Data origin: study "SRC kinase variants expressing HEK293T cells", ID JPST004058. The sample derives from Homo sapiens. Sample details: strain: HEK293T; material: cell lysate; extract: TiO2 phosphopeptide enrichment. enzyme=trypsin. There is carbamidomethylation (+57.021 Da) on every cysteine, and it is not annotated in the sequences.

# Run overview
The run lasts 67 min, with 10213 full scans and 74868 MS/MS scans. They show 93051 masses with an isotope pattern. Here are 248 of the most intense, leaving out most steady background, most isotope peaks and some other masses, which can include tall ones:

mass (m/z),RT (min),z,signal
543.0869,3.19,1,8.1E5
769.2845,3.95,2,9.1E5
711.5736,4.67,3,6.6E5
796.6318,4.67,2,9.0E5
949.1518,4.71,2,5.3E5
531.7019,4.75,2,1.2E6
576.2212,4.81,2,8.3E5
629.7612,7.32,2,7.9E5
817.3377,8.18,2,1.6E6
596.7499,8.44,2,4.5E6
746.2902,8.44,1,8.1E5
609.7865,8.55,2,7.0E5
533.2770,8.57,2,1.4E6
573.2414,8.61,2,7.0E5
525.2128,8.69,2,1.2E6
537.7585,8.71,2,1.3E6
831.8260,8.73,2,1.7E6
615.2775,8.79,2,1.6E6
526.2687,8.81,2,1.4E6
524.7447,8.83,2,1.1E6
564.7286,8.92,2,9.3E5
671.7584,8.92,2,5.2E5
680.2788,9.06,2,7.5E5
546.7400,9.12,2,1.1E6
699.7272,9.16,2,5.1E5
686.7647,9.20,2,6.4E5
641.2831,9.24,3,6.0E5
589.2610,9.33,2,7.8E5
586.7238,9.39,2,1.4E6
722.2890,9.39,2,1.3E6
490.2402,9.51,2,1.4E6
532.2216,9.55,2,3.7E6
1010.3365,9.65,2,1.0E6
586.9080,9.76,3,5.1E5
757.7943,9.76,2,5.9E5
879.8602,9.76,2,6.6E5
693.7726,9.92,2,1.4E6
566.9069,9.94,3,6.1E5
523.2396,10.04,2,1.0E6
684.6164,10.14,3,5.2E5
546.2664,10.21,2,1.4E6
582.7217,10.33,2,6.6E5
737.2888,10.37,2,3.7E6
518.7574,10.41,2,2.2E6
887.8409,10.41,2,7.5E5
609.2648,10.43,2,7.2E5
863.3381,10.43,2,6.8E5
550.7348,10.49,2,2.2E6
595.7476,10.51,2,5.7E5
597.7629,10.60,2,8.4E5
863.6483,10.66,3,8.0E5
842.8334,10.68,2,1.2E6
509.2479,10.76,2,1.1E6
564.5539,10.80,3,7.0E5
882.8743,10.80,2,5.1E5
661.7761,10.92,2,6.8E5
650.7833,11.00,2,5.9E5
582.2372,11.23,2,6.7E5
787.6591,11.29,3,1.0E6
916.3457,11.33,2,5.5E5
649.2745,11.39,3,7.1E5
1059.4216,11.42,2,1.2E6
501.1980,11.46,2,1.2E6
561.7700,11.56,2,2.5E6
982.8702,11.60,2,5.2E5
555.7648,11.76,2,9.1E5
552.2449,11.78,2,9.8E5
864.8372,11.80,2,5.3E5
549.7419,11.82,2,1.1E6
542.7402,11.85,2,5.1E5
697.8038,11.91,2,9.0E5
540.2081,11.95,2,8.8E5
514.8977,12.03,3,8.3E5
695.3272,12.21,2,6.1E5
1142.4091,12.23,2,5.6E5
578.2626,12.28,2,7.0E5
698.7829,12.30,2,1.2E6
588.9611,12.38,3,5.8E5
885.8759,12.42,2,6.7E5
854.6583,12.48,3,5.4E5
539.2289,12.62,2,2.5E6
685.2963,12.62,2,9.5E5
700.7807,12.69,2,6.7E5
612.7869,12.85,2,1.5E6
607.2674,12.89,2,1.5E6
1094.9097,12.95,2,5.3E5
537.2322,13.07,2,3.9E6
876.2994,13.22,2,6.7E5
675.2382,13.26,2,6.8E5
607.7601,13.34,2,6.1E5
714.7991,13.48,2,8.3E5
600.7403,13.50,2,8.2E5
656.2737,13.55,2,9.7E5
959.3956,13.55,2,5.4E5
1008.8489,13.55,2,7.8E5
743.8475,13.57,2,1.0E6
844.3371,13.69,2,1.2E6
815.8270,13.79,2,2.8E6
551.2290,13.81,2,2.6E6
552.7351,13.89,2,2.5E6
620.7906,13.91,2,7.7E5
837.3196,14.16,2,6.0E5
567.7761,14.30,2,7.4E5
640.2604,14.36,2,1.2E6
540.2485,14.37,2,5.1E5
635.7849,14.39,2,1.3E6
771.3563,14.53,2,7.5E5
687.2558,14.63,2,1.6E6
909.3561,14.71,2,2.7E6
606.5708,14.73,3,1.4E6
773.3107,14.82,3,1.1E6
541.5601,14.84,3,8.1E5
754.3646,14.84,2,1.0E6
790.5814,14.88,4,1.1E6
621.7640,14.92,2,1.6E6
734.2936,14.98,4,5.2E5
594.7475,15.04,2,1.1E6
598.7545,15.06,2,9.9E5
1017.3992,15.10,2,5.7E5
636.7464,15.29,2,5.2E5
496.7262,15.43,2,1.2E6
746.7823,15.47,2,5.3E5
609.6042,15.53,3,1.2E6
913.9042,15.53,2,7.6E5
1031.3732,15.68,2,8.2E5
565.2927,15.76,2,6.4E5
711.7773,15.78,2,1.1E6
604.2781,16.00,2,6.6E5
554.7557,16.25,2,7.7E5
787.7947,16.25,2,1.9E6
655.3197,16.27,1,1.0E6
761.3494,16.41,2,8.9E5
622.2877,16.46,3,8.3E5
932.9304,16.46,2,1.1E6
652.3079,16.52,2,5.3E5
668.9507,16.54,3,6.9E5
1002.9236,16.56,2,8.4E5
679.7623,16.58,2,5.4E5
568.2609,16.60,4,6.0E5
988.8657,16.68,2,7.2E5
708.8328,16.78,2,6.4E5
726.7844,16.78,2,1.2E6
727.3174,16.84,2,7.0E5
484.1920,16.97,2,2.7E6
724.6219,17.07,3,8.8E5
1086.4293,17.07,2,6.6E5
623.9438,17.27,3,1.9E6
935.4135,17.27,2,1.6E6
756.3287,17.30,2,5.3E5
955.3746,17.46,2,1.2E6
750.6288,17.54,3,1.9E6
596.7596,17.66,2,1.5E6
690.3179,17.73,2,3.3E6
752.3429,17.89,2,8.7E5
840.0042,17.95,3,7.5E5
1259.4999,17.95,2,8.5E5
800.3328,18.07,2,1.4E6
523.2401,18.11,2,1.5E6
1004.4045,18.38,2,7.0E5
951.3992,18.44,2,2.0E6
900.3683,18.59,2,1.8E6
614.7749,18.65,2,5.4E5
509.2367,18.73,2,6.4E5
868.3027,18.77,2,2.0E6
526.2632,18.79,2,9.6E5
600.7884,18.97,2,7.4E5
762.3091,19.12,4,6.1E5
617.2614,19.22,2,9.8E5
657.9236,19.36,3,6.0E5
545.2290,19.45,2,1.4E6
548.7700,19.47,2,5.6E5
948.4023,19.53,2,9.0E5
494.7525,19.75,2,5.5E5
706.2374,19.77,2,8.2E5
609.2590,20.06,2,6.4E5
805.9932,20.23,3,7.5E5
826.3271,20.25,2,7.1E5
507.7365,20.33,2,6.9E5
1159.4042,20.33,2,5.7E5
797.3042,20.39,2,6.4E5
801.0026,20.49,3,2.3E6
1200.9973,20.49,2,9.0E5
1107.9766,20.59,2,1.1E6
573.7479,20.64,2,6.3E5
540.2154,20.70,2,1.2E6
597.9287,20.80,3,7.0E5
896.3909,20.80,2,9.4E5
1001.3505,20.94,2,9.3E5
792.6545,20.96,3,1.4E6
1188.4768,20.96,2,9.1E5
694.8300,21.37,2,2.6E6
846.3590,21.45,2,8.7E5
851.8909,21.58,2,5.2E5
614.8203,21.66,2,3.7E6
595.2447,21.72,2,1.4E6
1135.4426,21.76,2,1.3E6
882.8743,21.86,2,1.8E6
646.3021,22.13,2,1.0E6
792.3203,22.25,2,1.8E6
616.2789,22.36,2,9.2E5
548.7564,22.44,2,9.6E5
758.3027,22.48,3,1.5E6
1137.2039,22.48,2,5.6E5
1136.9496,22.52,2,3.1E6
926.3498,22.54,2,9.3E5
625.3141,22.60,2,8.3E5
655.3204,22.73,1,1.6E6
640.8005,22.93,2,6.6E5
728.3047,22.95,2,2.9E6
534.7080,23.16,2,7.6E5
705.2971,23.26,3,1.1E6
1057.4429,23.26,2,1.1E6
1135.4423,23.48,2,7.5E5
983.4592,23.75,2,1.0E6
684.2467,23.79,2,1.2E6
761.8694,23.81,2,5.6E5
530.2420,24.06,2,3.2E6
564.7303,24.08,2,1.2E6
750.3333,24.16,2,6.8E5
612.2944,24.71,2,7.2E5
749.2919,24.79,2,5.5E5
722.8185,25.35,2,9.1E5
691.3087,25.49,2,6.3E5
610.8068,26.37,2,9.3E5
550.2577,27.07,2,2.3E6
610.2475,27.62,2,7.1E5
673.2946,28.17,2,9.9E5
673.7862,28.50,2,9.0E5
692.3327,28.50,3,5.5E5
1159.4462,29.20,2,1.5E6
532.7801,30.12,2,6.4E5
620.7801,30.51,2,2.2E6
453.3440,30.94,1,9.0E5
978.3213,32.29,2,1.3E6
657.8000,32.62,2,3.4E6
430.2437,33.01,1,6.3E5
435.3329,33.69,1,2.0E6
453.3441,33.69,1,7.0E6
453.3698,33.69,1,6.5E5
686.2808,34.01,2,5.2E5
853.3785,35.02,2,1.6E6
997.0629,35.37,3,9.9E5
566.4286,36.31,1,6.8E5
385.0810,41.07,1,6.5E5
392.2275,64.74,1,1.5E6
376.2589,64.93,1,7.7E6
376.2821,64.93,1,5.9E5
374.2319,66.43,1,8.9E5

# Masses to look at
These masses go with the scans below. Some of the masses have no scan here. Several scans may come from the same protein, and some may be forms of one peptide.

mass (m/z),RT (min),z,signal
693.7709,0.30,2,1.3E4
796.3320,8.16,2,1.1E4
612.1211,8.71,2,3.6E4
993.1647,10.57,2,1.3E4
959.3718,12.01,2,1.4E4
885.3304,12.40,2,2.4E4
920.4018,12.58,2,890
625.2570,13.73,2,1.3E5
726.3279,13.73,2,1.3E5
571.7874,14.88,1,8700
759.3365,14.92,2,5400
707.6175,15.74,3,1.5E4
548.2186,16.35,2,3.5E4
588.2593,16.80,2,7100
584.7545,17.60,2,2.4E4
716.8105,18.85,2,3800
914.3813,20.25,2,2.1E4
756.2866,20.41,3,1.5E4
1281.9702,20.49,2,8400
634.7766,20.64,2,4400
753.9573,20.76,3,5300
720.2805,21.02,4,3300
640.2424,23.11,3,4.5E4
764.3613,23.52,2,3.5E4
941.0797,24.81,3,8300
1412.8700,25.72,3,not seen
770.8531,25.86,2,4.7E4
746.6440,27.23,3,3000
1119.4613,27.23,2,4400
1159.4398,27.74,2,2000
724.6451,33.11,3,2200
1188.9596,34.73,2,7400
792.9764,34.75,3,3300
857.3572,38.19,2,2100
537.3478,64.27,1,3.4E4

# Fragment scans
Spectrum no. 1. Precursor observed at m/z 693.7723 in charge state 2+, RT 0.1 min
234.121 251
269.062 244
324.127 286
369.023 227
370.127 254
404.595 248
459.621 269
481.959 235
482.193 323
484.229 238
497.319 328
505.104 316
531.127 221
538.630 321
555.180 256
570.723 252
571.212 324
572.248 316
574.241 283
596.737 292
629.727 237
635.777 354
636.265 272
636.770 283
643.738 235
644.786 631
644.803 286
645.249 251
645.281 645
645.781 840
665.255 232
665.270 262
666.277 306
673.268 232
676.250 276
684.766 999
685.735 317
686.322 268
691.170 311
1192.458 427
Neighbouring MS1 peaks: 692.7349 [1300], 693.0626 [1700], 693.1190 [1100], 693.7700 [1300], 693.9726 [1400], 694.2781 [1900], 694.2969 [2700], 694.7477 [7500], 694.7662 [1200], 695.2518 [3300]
Peptide candidates:
1. GHEDDSY[+79.9663]EARK (confidence 85%)
From: Activity-dependent neuroprotector homeobox protein (ADNP, Q9H2P0)
Assigned peaks: b(3) (324.127) | y(9)²⁺ (596.737) | precursor-H3PO4²⁺ (644.786) | y(10)²⁺ (665.255) | precursor-H2O²⁺ (684.766) | y(9) (1192.458)

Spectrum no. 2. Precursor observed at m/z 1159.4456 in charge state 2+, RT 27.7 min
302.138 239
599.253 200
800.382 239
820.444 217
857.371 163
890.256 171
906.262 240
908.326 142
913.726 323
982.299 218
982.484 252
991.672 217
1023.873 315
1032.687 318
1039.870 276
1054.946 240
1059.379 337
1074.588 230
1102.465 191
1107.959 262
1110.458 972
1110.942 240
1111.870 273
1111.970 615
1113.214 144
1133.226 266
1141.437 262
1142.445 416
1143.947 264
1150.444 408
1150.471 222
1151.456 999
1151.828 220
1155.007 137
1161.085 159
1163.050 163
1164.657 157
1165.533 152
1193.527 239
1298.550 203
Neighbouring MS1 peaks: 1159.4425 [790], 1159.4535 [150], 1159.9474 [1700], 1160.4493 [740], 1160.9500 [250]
Peptide candidates:
1. KPAESETGLS[+79.9663]LEDS[+79.9663]DCYEK (confidence 50%)
2. KPAES[+79.9663]ETGLSLEDS[+79.9663]DCYEK (confidence 5%)
From: RNA-binding protein 20 (RBM20, Q5T481), if the peptide is right
Assigned peaks for the first candidate: y(4) (599.253) | b(8) (800.382) | b(10)-H3PO4 (982.484) | precursor-H3PO4²⁺ (1110.458) | precursor-H2O²⁺ (1150.444) | b(11) (1193.527)

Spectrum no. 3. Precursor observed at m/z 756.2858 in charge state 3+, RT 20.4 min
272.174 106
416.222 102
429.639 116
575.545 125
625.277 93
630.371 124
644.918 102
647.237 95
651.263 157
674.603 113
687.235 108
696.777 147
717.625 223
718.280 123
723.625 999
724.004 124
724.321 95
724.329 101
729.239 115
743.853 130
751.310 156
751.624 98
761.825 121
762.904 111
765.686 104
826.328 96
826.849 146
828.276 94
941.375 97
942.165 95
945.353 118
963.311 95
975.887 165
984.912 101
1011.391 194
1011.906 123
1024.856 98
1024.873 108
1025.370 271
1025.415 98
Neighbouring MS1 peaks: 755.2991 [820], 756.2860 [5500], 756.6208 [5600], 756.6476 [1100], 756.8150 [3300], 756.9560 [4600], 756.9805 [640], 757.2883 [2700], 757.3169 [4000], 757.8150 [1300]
Peptide candidates: none found

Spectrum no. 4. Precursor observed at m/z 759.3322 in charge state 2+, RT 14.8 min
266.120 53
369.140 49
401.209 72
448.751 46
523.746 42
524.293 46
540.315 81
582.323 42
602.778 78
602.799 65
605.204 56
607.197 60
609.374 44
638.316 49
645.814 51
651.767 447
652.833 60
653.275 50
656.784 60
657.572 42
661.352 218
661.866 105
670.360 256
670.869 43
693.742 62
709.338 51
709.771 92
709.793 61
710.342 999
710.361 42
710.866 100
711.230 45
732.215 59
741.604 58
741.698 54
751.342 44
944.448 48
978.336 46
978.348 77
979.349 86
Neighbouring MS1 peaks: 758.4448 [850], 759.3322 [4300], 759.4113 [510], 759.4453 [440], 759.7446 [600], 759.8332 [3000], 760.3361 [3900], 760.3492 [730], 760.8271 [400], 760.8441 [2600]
Peptide candidates:
1. SKPNLPS[+79.9663]ES[+79.9663]RSR (confidence 20%)
2. SKPNLPS[+79.9663]ESRS[+79.9663]R (confidence 20%)
3. SKPNLPSES[+79.9663]RS[+79.9663]R (confidence 20%)
From: Serine/arginine-rich splicing factor 4 (SRSF4, Q08170), if the peptide is right
Assigned peaks for the first candidate: b(5) (540.315) | y(10)-H3PO4²⁺ (602.778) | y(10)²⁺ (651.767) | precursor-H3PO4²⁺ (710.342) | y(7) (978.348) | y(7) 13C (979.349)

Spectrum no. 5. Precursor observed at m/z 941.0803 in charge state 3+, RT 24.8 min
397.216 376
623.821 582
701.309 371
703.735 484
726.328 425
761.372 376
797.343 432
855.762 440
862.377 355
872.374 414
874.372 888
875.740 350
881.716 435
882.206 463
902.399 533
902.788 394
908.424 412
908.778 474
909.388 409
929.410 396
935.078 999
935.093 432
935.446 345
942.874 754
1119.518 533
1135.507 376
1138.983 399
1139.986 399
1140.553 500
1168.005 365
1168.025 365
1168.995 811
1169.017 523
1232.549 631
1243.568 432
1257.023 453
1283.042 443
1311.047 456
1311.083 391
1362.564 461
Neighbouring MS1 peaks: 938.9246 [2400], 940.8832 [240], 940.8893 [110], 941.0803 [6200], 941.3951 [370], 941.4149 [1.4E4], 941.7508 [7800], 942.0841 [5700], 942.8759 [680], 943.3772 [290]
Peptide candidates: no reliable match

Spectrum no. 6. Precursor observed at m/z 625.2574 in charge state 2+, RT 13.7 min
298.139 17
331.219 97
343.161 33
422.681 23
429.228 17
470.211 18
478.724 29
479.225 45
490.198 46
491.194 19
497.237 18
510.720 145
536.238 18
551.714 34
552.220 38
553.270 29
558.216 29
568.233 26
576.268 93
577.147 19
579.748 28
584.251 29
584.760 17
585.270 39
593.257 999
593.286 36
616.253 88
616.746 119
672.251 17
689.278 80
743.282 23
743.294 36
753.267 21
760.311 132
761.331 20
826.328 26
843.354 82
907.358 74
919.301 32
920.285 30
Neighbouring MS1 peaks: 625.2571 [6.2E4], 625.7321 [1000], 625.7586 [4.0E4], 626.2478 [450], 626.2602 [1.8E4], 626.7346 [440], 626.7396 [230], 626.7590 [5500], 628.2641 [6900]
Peptide candidates:
1. GGDLM[+15.9949]AY[+79.9663]DRR (confidence 99%)
From: Heterogeneous nuclear ribonucleoprotein K (HNRNPK, P61978)
Assigned peaks: y(2) (331.219) | b(4) (343.161) | y(3)-NH3 (429.228) | y(7)-CH4SO²⁺ (478.724) | b(5) (490.198) | b(6)-CH4SO (497.237) | y(7)²⁺ (510.720) | y(8)-CH4SO²⁺ (536.238) | y(8)²⁺ (568.233) | precursor-H3PO4²⁺ (576.268) | precursor-CH4SO²⁺ (593.257) | precursor-H2O²⁺ (616.253) | precursor-NH3²⁺ (616.746) | y(4)-NH3 (672.251) | y(4) (689.278) | y(5)-NH3 (743.282) | y(5) (760.311) | y(6)-CH4SO (843.354) | y(6) (907.358) | b(8) (919.301)

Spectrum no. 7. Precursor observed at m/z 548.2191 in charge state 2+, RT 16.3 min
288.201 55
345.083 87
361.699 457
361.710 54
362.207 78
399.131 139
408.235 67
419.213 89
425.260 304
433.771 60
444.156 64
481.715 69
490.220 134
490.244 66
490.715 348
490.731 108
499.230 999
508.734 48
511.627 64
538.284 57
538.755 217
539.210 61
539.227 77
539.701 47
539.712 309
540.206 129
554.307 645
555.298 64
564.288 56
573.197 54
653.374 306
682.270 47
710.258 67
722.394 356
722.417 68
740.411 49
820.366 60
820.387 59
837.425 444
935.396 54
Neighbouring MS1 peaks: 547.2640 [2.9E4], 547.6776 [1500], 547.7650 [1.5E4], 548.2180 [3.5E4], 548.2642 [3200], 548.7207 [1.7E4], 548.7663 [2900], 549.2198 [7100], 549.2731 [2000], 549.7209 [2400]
Peptide candidates:
1. CDS[+79.9663]VEHLR (confidence 99%)
From: SH3 domain-binding protein 5-like (SH3BP5L, Q7L8J4)
Assigned peaks: y(2) (288.201) | b(3)-H3PO4 (345.083) | y(6)-H3PO4²⁺ (361.699) | y(3)-NH3 (408.235) | y(7)-H3PO4²⁺ (419.213) | y(3) (425.260) | b(4)-H3PO4 (444.156) | precursor-H3PO4²⁺ (499.230) | precursor-H2O²⁺ (539.210) | precursor-NH3²⁺ (539.701) | y(4) (554.307) | b(5)-H3PO4 (573.197) | y(5) (653.374) | b(6)-H3PO4 (710.258) | y(6)-H3PO4 (722.394) | y(6) (820.366) | y(7)-H3PO4 (837.425) | y(7) (935.396)

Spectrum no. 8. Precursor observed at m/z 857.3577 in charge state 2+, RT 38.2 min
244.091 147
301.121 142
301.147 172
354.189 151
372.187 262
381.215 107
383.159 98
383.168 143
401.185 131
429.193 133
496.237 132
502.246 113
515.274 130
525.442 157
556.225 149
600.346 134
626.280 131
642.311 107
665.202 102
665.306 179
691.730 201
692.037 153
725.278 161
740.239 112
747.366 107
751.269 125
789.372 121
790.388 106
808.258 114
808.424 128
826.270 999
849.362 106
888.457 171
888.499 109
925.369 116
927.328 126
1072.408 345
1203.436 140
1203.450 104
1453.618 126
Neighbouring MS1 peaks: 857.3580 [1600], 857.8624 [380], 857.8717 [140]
Peptide candidates:
1. NEGVIEFVSY[+79.9663]SDM[+15.9949]K (confidence 85%)
From: Serine/arginine-rich splicing factor 4 (SRSF4, Q08170)
Assigned peaks: b(2) (244.091) | b(4)-NH3 (383.159) | b(5)-NH3 (496.237) | b(6) (642.311) | b(7) (789.372) | y(6)-H2O (808.258) | y(6) (826.270) | b(8) (888.457) | y(8) (1072.408) | y(12)-NH3 (1453.618)

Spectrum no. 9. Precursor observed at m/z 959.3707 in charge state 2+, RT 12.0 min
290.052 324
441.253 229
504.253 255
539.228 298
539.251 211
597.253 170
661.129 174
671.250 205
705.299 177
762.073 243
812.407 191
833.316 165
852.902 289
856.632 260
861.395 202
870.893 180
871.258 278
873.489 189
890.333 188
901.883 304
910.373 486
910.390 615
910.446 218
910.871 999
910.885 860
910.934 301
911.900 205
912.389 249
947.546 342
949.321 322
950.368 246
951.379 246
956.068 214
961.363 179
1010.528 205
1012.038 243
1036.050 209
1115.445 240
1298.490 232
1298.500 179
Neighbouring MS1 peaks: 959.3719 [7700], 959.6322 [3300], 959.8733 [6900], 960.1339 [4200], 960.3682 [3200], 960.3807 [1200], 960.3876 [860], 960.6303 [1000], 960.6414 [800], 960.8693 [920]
Peptide candidates:
1. SRKS[+79.9663]PS[+79.9663]PAGGGSSPY[+79.9663]SR (confidence 35%)
2. SRKS[+79.9663]PS[+79.9663]PAGGGSS[+79.9663]PYSR (confidence 30%)
3. SRKS[+79.9663]PS[+79.9663]PAGGGSSPYS[+79.9663]R (confidence 10%)
From: Cyclin-dependent kinase 13 (CDK13, Q14004), if the peptide is right
Assigned peaks for the first candidate: b(4)-H3PO4 (441.253) | b(4) (539.228) | y(5)-H2O (671.250) | b(6)-H3PO4 (705.299) | y(7) (833.316) | y(8) (890.333) | precursor-H3PO4²⁺ (910.373) | precursor-H3PO4²⁺ 13C (910.871) | precursor-H2O²⁺ (950.368) | y(11) (1115.445) | b(13)-H2O (1298.490)

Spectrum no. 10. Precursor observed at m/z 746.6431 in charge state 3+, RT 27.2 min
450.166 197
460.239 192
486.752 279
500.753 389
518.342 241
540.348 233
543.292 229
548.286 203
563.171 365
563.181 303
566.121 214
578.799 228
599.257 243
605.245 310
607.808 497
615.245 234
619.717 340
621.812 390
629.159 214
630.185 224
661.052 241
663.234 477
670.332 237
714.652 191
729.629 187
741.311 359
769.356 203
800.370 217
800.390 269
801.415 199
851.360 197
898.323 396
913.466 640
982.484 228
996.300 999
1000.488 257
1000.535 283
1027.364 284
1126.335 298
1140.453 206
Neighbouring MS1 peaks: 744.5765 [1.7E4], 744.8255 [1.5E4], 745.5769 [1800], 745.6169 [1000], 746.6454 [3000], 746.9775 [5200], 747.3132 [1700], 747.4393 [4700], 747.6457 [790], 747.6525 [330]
Peptide candidates:
1. KPAESETGLSLEDS[+79.9663]DCYEK (confidence 90%)
From: RNA-binding protein 20 (RBM20, Q5T481)
Assigned peaks: b(10)²⁺ (500.753) | b(11)-H2O²⁺ (548.286) | y(8)²⁺ (563.171) | y(4) (599.257) | y(9)²⁺ (619.717) | b(12)²⁺ (621.812) | y(10)²⁺ (663.234) | b(13)-H2O²⁺ (670.332) | b(8) (800.370) | b(16)-H3PO4²⁺ (851.360) | y(7)-H3PO4 (898.323) | b(9) (913.466) | b(10)-H2O (982.484) | y(7) (996.300) | b(10) (1000.488) | y(8)-H3PO4 (1027.364) | y(9)-H3PO4 (1140.453)

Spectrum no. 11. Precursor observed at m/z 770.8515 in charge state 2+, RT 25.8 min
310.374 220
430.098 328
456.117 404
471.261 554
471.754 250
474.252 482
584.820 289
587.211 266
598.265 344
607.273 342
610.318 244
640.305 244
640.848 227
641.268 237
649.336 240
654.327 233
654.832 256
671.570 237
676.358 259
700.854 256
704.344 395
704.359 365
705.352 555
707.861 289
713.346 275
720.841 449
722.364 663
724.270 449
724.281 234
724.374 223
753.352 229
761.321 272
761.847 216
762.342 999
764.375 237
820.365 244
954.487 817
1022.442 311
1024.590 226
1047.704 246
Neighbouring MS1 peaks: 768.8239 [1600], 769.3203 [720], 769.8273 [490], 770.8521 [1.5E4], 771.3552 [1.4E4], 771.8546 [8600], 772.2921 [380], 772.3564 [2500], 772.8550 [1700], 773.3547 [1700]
Peptide candidates:
1. Y[+79.9663]ETIHLTEEPTK (confidence 99%)
From: Activity-dependent neuroprotector homeobox protein (ADNP, Q9H2P0)
Assigned peaks: b(3)-H2O (456.117) | y(4) (474.252) | y(10)²⁺ (584.820) | b(4) (587.211) | y(11)²⁺ (649.336) | y(6) (704.344) | b(5) (724.270) | precursor-H2O²⁺ (761.847) | precursor-NH3²⁺ (762.342) | y(8) (954.487)

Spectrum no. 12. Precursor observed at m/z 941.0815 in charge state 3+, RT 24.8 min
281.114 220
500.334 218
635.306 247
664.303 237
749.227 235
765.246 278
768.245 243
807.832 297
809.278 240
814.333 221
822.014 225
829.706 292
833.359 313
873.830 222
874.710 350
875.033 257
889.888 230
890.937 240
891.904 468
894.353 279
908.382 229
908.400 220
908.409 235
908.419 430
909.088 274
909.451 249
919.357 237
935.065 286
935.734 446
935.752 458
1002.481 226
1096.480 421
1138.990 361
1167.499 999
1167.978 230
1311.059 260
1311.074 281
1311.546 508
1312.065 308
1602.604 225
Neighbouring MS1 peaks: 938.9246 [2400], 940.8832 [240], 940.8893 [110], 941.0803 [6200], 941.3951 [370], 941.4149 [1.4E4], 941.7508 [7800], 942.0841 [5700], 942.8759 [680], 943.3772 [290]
Peptide candidates:
1. VTGTEGSSSTLVDY[+79.9663]TSTSSTGGS[+79.9663]PVRK (confidence 10%)
2. VTGTEGSSSTLVDYTS[+79.9663]TSSTGGS[+79.9663]PVRK (confidence 5%)
3. VTGTEGSSSTLVDYTSTSS[+79.9663]TGGS[+79.9663]PVRK (confidence 5%)
4. VTGTEGSSSTLVDYTSTS[+79.9663]STGGS[+79.9663]PVRK (confidence 5%)
From: E3 ubiquitin-protein ligase RBBP6 (RBBP6, Q7Z6E9), if the peptide is right
Assigned peaks for the first candidate: y(13)-NH3²⁺ (664.303) | precursor-H3PO4³⁺ (908.419) | precursor-H2O³⁺ (935.065) | b(11)-H2O (1002.481) | y(21)²⁺ (1138.990) | y(22)²⁺ (1167.499) | y(25)²⁺ (1311.059)

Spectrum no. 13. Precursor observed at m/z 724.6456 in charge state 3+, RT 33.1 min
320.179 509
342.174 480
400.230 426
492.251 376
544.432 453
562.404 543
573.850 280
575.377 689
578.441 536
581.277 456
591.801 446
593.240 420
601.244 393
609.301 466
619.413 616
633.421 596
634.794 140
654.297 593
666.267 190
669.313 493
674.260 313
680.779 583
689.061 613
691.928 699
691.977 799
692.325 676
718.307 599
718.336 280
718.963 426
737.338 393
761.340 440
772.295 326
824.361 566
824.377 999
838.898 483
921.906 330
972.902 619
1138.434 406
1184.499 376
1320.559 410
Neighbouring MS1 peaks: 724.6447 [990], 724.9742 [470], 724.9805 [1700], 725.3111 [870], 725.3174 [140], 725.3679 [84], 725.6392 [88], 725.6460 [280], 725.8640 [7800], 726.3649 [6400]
Peptide candidates:
1. GGLNTPLHES[+79.9663]DFSGVT[+79.9663]PQR (confidence 55%)
2. GGLNT[+79.9663]PLHESDFSGVT[+79.9663]PQR (confidence 30%)
From: Cell division cycle 5-like protein (CDC5L, Q99459)
Assigned peaks for the first candidate: y(6)-H3PO4²⁺ (320.179) | b(4) (342.174) | y(3) (400.230) | b(11)²⁺ (601.244) | b(12)-NH3²⁺ (666.267) | b(13)-H3PO4²⁺ (669.313) | precursor-H3PO4³⁺ (691.977) | b(13)²⁺ (718.307) | precursor-NH3³⁺ (718.963) | y(6) (737.338) | y(7) (824.361) | y(16)²⁺ (972.902)

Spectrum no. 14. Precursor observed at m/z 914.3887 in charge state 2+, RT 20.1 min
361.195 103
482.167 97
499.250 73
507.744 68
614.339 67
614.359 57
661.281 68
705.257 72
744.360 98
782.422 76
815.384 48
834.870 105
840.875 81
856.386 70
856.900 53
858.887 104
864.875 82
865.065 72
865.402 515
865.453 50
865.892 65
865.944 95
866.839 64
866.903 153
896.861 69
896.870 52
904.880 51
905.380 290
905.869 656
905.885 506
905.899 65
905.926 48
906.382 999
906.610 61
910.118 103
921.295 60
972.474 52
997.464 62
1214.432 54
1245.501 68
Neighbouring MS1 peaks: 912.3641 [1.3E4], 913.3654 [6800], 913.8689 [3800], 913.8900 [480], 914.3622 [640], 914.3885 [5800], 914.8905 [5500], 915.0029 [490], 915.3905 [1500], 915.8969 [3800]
Peptide candidates:
1. QNTAWDTETS[+79.9663]PRGER (confidence 40%)
2. QNTAWDT[+79.9663]ETSPRGER (confidence 10%)
From: Trinucleotide repeat-containing gene 6A protein (TNRC6A, Q8NDV7), if the peptide is right
Assigned peaks for the first candidate: y(9)-H3PO4²⁺ (507.744) | y(5) (614.339) | y(13)-H3PO4²⁺ (744.360) | precursor-H3PO4²⁺ (865.402) | precursor-H2O²⁺ (905.380) | precursor-NH3²⁺ (905.869) | precursor-H2O²⁺ 13C (905.885) | precursor-H2O²⁺ 13C2 (906.382) | b(10) (1214.432)

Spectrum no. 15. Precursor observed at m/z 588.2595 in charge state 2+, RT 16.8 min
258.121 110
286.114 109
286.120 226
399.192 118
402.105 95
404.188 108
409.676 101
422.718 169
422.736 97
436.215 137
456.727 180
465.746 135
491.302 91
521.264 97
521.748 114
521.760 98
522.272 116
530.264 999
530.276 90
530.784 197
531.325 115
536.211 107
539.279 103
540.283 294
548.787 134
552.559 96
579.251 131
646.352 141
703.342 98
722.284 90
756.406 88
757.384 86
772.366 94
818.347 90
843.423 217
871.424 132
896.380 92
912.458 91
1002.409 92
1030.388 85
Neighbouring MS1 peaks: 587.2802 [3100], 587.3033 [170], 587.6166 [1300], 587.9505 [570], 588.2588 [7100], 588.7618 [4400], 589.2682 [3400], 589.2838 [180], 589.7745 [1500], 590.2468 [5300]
Peptide candidates:
1. FSS[+79.9663]QDDRLK (confidence 80%)
2. FS[+79.9663]SQDDRLK (confidence 15%)
From: Arginine/serine-rich protein PNISR (PNISR, Q8TF01)
Assigned peaks for the first candidate: b(3) (402.105) | b(7)-H3PO4²⁺ (409.676) | y(4) (531.325) | precursor-H3PO4²⁺ (539.279) | precursor-H2O²⁺ (579.251) | y(5) (646.352) | y(6)-H2O (756.406) | y(6)-NH3 (757.384) | b(7)-H3PO4 (818.347) | y(7)-H3PO4 (843.423)

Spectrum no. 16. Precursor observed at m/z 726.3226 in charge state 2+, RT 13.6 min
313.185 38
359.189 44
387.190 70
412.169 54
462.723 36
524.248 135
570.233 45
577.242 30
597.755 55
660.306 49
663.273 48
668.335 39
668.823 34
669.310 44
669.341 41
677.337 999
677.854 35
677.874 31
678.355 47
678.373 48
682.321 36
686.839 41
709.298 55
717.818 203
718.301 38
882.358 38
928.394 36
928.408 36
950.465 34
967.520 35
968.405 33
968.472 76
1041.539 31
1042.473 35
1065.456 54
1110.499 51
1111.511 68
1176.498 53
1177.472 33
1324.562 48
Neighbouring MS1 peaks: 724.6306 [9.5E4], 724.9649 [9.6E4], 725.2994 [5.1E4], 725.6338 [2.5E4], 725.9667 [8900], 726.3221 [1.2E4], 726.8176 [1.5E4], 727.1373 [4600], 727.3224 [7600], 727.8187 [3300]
Peptide candidates:
1. KEEPSQNDIS[+79.9663]PK (confidence 99%)
From: Nucleolar RNA helicase 2 (DDX21, Q9NR30)
Assigned peaks: y(3)-H3PO4 (313.185) | a(3) (359.189) | b(3) (387.190) | y(4) (524.248) | y(10)²⁺ (597.755) | precursor-H3PO4²⁺ (677.337) | precursor-NH3²⁺ (717.818) | b(8) (928.394) | y(8) (968.405) | y(9) (1065.456) | b(10)-H3PO4 (1110.499) | b(10)-H3PO4 13C (1111.511) | y(10)-H2O (1176.498) | y(10)-NH3 (1177.472)

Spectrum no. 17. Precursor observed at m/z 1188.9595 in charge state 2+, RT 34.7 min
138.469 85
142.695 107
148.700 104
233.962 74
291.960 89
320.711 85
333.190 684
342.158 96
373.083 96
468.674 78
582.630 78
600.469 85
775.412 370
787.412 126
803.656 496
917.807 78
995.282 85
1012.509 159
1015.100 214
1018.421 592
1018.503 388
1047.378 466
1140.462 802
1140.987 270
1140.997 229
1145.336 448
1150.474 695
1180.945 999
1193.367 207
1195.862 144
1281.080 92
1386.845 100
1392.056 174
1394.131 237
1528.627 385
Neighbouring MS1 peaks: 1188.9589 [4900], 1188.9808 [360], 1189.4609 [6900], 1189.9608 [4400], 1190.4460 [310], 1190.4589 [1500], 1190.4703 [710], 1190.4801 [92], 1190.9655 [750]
Peptide candidates:
1. LMHNAS[+79.9663]DS[+79.9663]EVDQDDVVEWK (confidence 90%)
From: Activity-dependent neuroprotector homeobox protein (ADNP, Q9H2P0)
Assigned peaks: y(2) (333.190) | y(6) (775.412) | y(8) (1018.503) | b(9)-H3PO4 (1047.378) | b(9) (1145.336) | y(12) (1528.627)

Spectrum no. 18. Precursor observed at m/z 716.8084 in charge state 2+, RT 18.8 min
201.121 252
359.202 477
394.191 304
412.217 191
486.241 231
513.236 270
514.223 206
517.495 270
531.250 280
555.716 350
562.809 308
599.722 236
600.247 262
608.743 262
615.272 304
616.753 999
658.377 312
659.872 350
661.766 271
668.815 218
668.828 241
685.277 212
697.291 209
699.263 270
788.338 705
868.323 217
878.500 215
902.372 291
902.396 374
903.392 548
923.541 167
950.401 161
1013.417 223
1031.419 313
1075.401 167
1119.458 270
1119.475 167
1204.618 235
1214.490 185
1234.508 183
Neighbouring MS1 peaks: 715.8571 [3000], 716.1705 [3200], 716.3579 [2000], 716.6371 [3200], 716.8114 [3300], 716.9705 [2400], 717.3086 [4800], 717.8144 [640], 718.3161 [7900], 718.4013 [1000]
Peptide candidates:
1. SLNSENSY[+79.9663]VSPR (confidence 75%)
2. SLNSENS[+79.9663]YVSPR (confidence 10%)
From: E3 ubiquitin-protein ligase MARCHF7 (MARCHF7, Q9H992)
Assigned peaks for the first candidate: b(2) (201.121) | y(3) (359.202) | b(5)-H2O (513.236) | b(5)-NH3 (514.223) | b(5) (531.250) | y(10)²⁺ (616.753) | y(6) (788.338) | y(7) (902.372) | y(8)-H2O (1013.417) | y(8) (1031.419) | y(10)-H2O (1214.490)

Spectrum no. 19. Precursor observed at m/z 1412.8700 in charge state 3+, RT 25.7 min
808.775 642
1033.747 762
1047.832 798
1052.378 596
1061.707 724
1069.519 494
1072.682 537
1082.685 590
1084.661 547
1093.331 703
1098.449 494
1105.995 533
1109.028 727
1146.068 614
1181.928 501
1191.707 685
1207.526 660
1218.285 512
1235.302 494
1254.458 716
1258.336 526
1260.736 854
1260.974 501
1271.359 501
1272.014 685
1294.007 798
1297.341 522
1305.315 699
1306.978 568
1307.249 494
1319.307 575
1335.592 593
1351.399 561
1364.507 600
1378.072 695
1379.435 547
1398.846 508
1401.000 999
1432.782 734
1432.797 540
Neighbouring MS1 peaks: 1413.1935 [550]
Peptide candidates: not identified

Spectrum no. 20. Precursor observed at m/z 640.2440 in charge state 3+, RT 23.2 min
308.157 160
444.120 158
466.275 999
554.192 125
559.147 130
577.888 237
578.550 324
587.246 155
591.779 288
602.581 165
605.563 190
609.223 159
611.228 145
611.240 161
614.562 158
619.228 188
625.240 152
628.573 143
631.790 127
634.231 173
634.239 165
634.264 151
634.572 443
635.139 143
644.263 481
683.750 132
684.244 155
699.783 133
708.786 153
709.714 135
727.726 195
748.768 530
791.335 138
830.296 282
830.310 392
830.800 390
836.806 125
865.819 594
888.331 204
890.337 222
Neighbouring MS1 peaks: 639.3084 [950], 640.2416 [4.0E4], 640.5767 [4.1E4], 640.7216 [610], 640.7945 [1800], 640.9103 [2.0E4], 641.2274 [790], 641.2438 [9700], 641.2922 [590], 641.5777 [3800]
Peptide candidates:
1. STAYEDY[+79.9663]Y[+79.9663]YHPPPR (confidence 30%)
2. STAYEDY[+79.9663]YY[+79.9663]HPPPR (confidence 25%)
3. STAYEDYY[+79.9663]Y[+79.9663]HPPPR (confidence 15%)
4. STAY[+79.9663]EDY[+79.9663]YYHPPPR (confidence 10%)
From: Heterogeneous nuclear ribonucleoprotein R (HNRNPR, O43390), if the peptide is right
Assigned peaks for the first candidate: y(4) (466.275) | y(13)³⁺ (611.228) | precursor-H2O³⁺ (634.239) | y(9)²⁺ (684.244) | y(10)²⁺ (748.768) | y(11)²⁺ (830.296) | y(11)²⁺ 13C (830.800) | y(12)²⁺ (865.819)

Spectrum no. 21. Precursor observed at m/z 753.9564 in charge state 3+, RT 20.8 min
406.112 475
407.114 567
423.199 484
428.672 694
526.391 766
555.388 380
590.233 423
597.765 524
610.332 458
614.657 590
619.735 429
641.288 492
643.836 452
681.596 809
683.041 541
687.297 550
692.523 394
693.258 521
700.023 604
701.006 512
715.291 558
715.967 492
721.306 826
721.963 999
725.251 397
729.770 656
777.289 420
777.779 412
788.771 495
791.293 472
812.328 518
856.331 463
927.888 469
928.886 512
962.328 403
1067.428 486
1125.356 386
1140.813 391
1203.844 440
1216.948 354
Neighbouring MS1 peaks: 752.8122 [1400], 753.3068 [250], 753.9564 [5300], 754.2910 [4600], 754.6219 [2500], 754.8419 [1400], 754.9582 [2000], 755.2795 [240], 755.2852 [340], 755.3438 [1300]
Peptide candidates:
1. S[+79.9663]HTPSFTSCSSSHS[+79.9663]PPGPSR (confidence 20%)
2. SHT[+79.9663]PSFTSCSSSHS[+79.9663]PPGPSR (confidence 5%)
3. SHTPSFTSCSSS[+79.9663]HS[+79.9663]PPGPSR (confidence 5%)
From: RNA-binding protein 20 (RBM20, Q5T481), if the peptide is right
Assigned peaks for the first candidate: b(3) (406.112) | y(6) (610.332) | precursor-H3PO4³⁺ (721.306) | y(17)²⁺ (927.888)

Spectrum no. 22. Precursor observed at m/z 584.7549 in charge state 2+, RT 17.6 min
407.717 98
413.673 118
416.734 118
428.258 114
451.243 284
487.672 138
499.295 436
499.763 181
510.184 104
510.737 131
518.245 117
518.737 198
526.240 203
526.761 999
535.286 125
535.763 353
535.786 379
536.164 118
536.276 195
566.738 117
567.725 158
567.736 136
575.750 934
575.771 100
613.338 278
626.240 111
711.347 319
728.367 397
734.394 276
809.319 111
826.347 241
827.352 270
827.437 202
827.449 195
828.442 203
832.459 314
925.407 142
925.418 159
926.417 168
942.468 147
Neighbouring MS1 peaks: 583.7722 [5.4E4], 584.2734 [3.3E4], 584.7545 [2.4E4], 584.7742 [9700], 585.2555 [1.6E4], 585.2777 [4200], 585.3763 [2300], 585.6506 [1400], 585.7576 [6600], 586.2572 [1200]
Peptide candidates:
1. QDVDNAS[+79.9663]LAR (confidence 99%)
From: Vimentin (VIM, P08670)
Assigned peaks: y(7)²⁺ (413.673) | y(4)-H3PO4 (428.258) | y(5)-H3PO4 (499.295) | y(4) (526.240) | precursor-H3PO4²⁺ (535.763) | precursor-H2O²⁺ (575.750) | y(6)-H3PO4 (613.338) | b(6)-NH3 (626.240) | y(7)-H3PO4 (728.367) | y(7)-NH3 (809.319) | y(7) (826.347) | y(8)-H3PO4 (827.437) | y(8)-H3PO4 13C (828.442) | y(8) (925.418) | y(8) 13C (926.417) | y(9)-H3PO4 (942.468)

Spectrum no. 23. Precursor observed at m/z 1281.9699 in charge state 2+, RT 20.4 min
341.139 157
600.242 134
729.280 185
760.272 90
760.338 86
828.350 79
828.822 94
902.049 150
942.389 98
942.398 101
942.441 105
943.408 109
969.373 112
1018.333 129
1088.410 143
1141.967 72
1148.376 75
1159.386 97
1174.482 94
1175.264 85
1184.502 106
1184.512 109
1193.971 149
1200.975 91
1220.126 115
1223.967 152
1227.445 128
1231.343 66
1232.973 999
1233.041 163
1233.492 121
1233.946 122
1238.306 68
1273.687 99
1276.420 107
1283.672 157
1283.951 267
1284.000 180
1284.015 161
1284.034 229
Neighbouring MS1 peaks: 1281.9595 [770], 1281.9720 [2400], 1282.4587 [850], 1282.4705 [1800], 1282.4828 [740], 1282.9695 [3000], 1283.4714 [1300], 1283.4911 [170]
Peptide candidates:
1. S[+79.9663]KFDSDEEEEDTENVEAASS[+79.9663]GK (confidence 30%)
2. S[+79.9663]KFDSDEEEEDTENVEAAS[+79.9663]SGK (confidence 20%)
3. SKFDS[+79.9663]DEEEEDTENVEAASS[+79.9663]GK (confidence 20%)
4. SKFDS[+79.9663]DEEEEDTENVEAAS[+79.9663]SGK (confidence 15%)
From: Arginine/serine-rich protein PNISR (PNISR, Q8TF01)
Assigned peaks for the first candidate: y(6) (600.242) | y(7) (729.280) | y(8) (828.350) | y(15)-H2O²⁺ (828.822) | y(9) (942.389) | b(8) (1018.333) | precursor-H3PO4²⁺ (1232.973) | b(10) (1276.420)

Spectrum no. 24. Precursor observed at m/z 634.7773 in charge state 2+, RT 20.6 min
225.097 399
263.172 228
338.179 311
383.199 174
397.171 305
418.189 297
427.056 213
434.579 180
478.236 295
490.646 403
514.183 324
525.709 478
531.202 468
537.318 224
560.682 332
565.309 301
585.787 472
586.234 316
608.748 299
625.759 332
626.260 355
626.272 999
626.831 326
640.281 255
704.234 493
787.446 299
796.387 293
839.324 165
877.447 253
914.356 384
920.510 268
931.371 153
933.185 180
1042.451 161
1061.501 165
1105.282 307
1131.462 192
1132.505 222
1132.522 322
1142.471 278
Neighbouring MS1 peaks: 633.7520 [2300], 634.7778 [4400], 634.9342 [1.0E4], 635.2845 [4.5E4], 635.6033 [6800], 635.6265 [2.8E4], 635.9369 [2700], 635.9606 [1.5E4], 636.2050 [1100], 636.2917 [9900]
Peptide candidates:
1. HSLNIGDY[+79.9663]NR (confidence 90%)
From: Trinucleotide repeat-containing gene 6A protein (TNRC6A, Q8NDV7)
Assigned peaks: b(2) (225.097) | b(3) (338.179) | b(5) (565.309) | precursor-H3PO4²⁺ (585.787) | precursor-H2O²⁺ (625.759) | precursor-NH3²⁺ (626.260) | y(5) (704.234) | y(7)-NH3 (914.356) | y(7) (931.371) | y(9) (1131.462)

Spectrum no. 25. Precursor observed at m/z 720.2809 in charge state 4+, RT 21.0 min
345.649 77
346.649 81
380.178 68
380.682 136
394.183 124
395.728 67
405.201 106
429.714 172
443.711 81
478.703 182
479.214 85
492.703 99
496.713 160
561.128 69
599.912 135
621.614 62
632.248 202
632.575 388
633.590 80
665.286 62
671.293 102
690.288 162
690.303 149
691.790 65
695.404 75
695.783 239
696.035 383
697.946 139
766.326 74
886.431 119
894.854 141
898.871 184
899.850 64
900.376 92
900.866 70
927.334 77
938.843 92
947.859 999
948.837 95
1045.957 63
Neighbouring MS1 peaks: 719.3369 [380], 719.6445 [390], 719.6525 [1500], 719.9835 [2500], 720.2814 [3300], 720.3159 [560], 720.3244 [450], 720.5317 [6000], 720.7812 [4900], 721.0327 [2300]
Peptide candidates:
1. VTRS[+79.9663]PS[+79.9663]PVPQEEHS[+79.9663]DPEMTEEEK (confidence 75%)
2. VT[+79.9663]RSPS[+79.9663]PVPQEEHS[+79.9663]DPEMTEEEK (confidence 5%)
From: Arginine/serine-rich protein PNISR (PNISR, Q8TF01)
Assigned peaks for the first candidate: b(6)-H3PO4²⁺ (345.649) | b(7)-H3PO4²⁺ (394.183) | y(3) (405.201) | b(8)-H3PO4²⁺ (443.711) | b(8)²⁺ (492.703) | y(8)²⁺ (496.713) | y(15)³⁺ (632.248) | b(6)-H3PO4 (690.303) | precursor-H3PO4⁴⁺ (695.783) | precursor-H3PO4⁴⁺ 13C (696.035) | y(6) (766.326) | b(8)-H3PO4 (886.431) | b(15)-H3PO4²⁺ (894.854) | y(15)-H3PO4²⁺ (898.871) | y(15)-H2O²⁺ (938.843) | y(15)²⁺ (947.859)

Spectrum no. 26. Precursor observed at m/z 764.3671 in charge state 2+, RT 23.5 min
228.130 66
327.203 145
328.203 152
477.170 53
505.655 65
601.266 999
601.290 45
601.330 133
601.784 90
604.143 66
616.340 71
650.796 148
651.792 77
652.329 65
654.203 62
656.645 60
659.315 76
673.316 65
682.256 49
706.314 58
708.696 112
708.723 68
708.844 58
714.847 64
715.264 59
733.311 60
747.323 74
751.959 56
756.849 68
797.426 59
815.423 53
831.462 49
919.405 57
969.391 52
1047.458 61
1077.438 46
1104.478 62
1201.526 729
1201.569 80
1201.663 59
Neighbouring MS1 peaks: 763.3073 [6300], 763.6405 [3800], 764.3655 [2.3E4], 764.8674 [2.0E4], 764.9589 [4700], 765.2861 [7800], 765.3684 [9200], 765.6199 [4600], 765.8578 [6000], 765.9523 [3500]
Peptide candidates:
1. NLVPGESVY[+79.9663]GEKR (confidence 85%)
From: rRNA 2'-O-methyltransferase fibrillarin (FBL, P22087)
Assigned peaks: b(2) (228.130) | b(3) (327.203) | y(10)²⁺ (601.266) | y(11)²⁺ (650.796) | y(8) (1047.458) | y(9) (1104.478) | y(10) (1201.526)

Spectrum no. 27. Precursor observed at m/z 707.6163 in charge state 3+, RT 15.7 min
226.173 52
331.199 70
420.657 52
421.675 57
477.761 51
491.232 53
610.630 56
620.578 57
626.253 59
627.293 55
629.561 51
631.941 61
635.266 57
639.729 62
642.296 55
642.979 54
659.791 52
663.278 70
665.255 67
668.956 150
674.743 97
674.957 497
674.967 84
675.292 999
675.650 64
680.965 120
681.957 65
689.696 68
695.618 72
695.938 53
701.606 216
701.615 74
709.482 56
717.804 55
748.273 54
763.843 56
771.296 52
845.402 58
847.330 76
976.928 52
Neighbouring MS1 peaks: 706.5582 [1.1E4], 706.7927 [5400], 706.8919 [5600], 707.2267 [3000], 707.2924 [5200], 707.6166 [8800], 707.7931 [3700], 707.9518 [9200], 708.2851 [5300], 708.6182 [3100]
Peptide candidates:
1. EREDS[+79.9663]GDAEAHAFKS[+79.9663]PSK (confidence 85%)
From: Bromodomain-containing protein 7 (BRD7, Q9NPI1)
Assigned peaks: y(3) (331.199) | b(8)-H3PO4²⁺ (421.675) | y(9)-H3PO4²⁺ (477.761) | y(8)²⁺ (491.232) | b(12)²⁺ (674.743) | precursor-H3PO4³⁺ (674.957) | y(12)-H2O²⁺ (675.292) | precursor-H2O³⁺ (701.615) | b(13)²⁺ (748.273) | b(7)-H3PO4 (771.296)

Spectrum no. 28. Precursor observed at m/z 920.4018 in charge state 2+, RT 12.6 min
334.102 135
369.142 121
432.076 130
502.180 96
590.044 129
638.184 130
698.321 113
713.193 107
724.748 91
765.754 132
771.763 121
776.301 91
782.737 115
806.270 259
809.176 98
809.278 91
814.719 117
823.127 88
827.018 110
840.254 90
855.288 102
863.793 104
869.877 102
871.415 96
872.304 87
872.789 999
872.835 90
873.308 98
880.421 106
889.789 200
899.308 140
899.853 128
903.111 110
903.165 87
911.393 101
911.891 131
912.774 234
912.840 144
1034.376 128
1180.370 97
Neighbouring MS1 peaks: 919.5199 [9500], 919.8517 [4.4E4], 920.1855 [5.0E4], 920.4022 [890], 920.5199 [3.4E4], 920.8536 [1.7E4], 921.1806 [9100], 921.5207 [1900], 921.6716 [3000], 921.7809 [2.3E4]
Peptide candidates: unknown

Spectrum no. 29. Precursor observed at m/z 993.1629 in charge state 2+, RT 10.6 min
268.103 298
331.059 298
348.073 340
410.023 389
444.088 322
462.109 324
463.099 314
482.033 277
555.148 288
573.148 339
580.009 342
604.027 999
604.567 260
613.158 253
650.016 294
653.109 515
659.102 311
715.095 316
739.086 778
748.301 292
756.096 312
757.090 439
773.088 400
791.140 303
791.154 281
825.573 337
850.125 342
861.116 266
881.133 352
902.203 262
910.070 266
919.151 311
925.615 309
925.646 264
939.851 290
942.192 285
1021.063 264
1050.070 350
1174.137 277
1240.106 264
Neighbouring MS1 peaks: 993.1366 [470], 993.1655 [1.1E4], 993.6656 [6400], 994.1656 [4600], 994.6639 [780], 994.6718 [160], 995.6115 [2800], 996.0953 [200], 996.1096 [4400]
Peptide candidates: unknown

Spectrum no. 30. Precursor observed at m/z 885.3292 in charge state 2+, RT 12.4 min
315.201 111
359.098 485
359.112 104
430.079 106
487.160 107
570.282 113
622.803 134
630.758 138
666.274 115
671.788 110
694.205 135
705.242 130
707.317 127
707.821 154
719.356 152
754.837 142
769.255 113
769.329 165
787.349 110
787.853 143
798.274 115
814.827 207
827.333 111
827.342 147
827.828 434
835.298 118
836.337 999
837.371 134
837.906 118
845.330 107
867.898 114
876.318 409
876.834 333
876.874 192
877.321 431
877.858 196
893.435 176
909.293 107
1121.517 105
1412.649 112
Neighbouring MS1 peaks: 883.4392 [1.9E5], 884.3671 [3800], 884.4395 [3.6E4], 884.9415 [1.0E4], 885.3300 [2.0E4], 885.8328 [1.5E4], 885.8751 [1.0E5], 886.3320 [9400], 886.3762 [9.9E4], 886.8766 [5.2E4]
Peptide candidates:
1. CTS[+79.9663]PRSS[+79.9663]DTEENVK (confidence 20%)
2. CTS[+79.9663]PRS[+79.9663]SDTEENVK (confidence 20%)
3. CT[+79.9663]S[+79.9663]PRSSDTEENVK (confidence 10%)
From: Myc proto-oncogene protein (MYC, P01106), if the peptide is right
Assigned peaks for the first candidate: y(6) (719.356) | b(6) (769.255) | precursor-H3PO4²⁺ (836.337) | precursor-H2O²⁺ (876.318)

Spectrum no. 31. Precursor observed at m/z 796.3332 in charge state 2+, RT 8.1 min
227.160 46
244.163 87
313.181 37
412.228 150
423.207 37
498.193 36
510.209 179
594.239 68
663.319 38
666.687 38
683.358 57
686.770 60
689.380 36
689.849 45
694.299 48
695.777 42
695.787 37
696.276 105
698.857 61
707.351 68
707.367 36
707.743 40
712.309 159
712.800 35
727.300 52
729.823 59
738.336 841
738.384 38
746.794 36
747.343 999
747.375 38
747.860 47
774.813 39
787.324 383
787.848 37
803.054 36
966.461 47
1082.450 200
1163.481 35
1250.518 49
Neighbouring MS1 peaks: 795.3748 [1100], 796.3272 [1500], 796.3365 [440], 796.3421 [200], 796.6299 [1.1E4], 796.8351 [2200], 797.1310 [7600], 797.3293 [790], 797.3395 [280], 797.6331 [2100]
Peptide candidates:
1. VRSS[+79.9663]PSGNTQSS[+79.9663]PK (confidence 55%)
2. VRSS[+79.9663]PSGNTQS[+79.9663]SPK (confidence 35%)
From: B-cell CLL/lymphoma 9 protein (BCL9, O00512)
Assigned peaks for the first candidate: y(2) (244.163) | y(3)-H3PO4 (313.181) | b(4)-H3PO4 (412.228) | y(4) (498.193) | b(4) (510.209) | b(6) (694.299) | y(6) (727.300) | y(13)²⁺ (746.794) | precursor-H3PO4²⁺ (747.343) | precursor-H2O²⁺ (787.324) | y(10) (1082.450) | b(11)-H2O (1163.481) | b(12)-H3PO4 (1250.518)

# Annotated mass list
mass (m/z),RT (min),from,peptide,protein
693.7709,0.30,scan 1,GHEDDSY[+79.9663]EARK,ADNP
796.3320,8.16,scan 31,VRSS[+79.9663]PSGNTQSS[+79.9663]PK (site uncertain),BCL9
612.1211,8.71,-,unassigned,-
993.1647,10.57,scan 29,unassigned,-
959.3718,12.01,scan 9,SRKS[+79.9663]PS[+79.9663]PAGGGSSPY[+79.9663]SR (only a guess),"CDK13, if the peptide is right"
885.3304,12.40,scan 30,CTS[+79.9663]PRSS[+79.9663]DTEENVK (only a guess),"MYC, if the peptide is right"
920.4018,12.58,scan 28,unassigned,-
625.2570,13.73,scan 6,GGDLM[+15.9949]AY[+79.9663]DRR,HNRNPK
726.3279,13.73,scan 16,KEEPSQNDIS[+79.9663]PK,DDX21
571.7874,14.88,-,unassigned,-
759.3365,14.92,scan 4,SKPNLPS[+79.9663]ES[+79.9663]RSR (only a guess),"SRSF4, if the peptide is right"
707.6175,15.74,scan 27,EREDS[+79.9663]GDAEAHAFKS[+79.9663]PSK,BRD7
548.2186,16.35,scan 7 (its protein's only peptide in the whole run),CDS[+79.9663]VEHLR,SH3BP5L (rests on one peptide)
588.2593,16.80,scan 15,FSS[+79.9663]QDDRLK (site uncertain),PNISR
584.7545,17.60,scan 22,QDVDNAS[+79.9663]LAR,VIM
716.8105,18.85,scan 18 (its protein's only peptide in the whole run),SLNSENSY[+79.9663]VSPR (site uncertain),MARCHF7 (rests on one peptide)
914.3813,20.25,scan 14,QNTAWDTETS[+79.9663]PRGER (only a guess),"TNRC6A, if the peptide is right"
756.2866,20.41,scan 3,unassigned,-
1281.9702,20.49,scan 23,S[+79.9663]KFDSDEEEEDTENVEAASS[+79.9663]GK (site uncertain),PNISR
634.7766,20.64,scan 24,HSLNIGDY[+79.9663]NR,TNRC6A
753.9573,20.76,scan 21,S[+79.9663]HTPSFTSCSSSHS[+79.9663]PPGPSR (only a guess),"RBM20, if the peptide is right"
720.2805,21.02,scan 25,VTRS[+79.9663]PS[+79.9663]PVPQEEHS[+79.9663]DPEMTEEEK (site uncertain),PNISR
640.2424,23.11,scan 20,STAYEDY[+79.9663]Y[+79.9663]YHPPPR (only a guess),"HNRNPR, if the peptide is right"
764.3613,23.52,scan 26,NLVPGESVY[+79.9663]GEKR,FBL
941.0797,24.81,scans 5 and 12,VTGTEGSSSTLVDY[+79.9663]TSTSSTGGS[+79.9663]PVRK (only a guess),"RBBP6, if the peptide is right"
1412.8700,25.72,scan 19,unassigned,-
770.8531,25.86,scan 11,Y[+79.9663]ETIHLTEEPTK,ADNP
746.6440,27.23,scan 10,KPAESETGLSLEDS[+79.9663]DCYEK,RBM20
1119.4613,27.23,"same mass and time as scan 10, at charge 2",KPAESETGLSLEDS[+79.9663]DCYEK,RBM20
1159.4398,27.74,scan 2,KPAESETGLS[+79.9663]LEDS[+79.9663]DCYEK (only a guess),"RBM20, if the peptide is right"
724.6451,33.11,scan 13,GGLNTPLHES[+79.9663]DFSGVT[+79.9663]PQR (site uncertain),CDC5L
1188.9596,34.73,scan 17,LMHNAS[+79.9663]DS[+79.9663]EVDQDDVVEWK,ADNP
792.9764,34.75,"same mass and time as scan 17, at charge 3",LMHNAS[+79.9663]DS[+79.9663]EVDQDDVVEWK,ADNP
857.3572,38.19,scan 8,NEGVIEFVSY[+79.9663]SDM[+15.9949]K,SRSF4
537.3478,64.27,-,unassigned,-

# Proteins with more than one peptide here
- Scans 1, 11 and 17: 3 peptides of Activity-dependent neuroprotector homeobox protein (ADNP, Q9H2P0). These scans cover residues 758-768 and 936-966 of its 1102 residues.
- Scans 15, 23 and 25: 3 peptides of Arginine/serine-rich protein PNISR (PNISR, Q8TF01). These scans cover residues 286-330 and 704-712 of its 805 residues.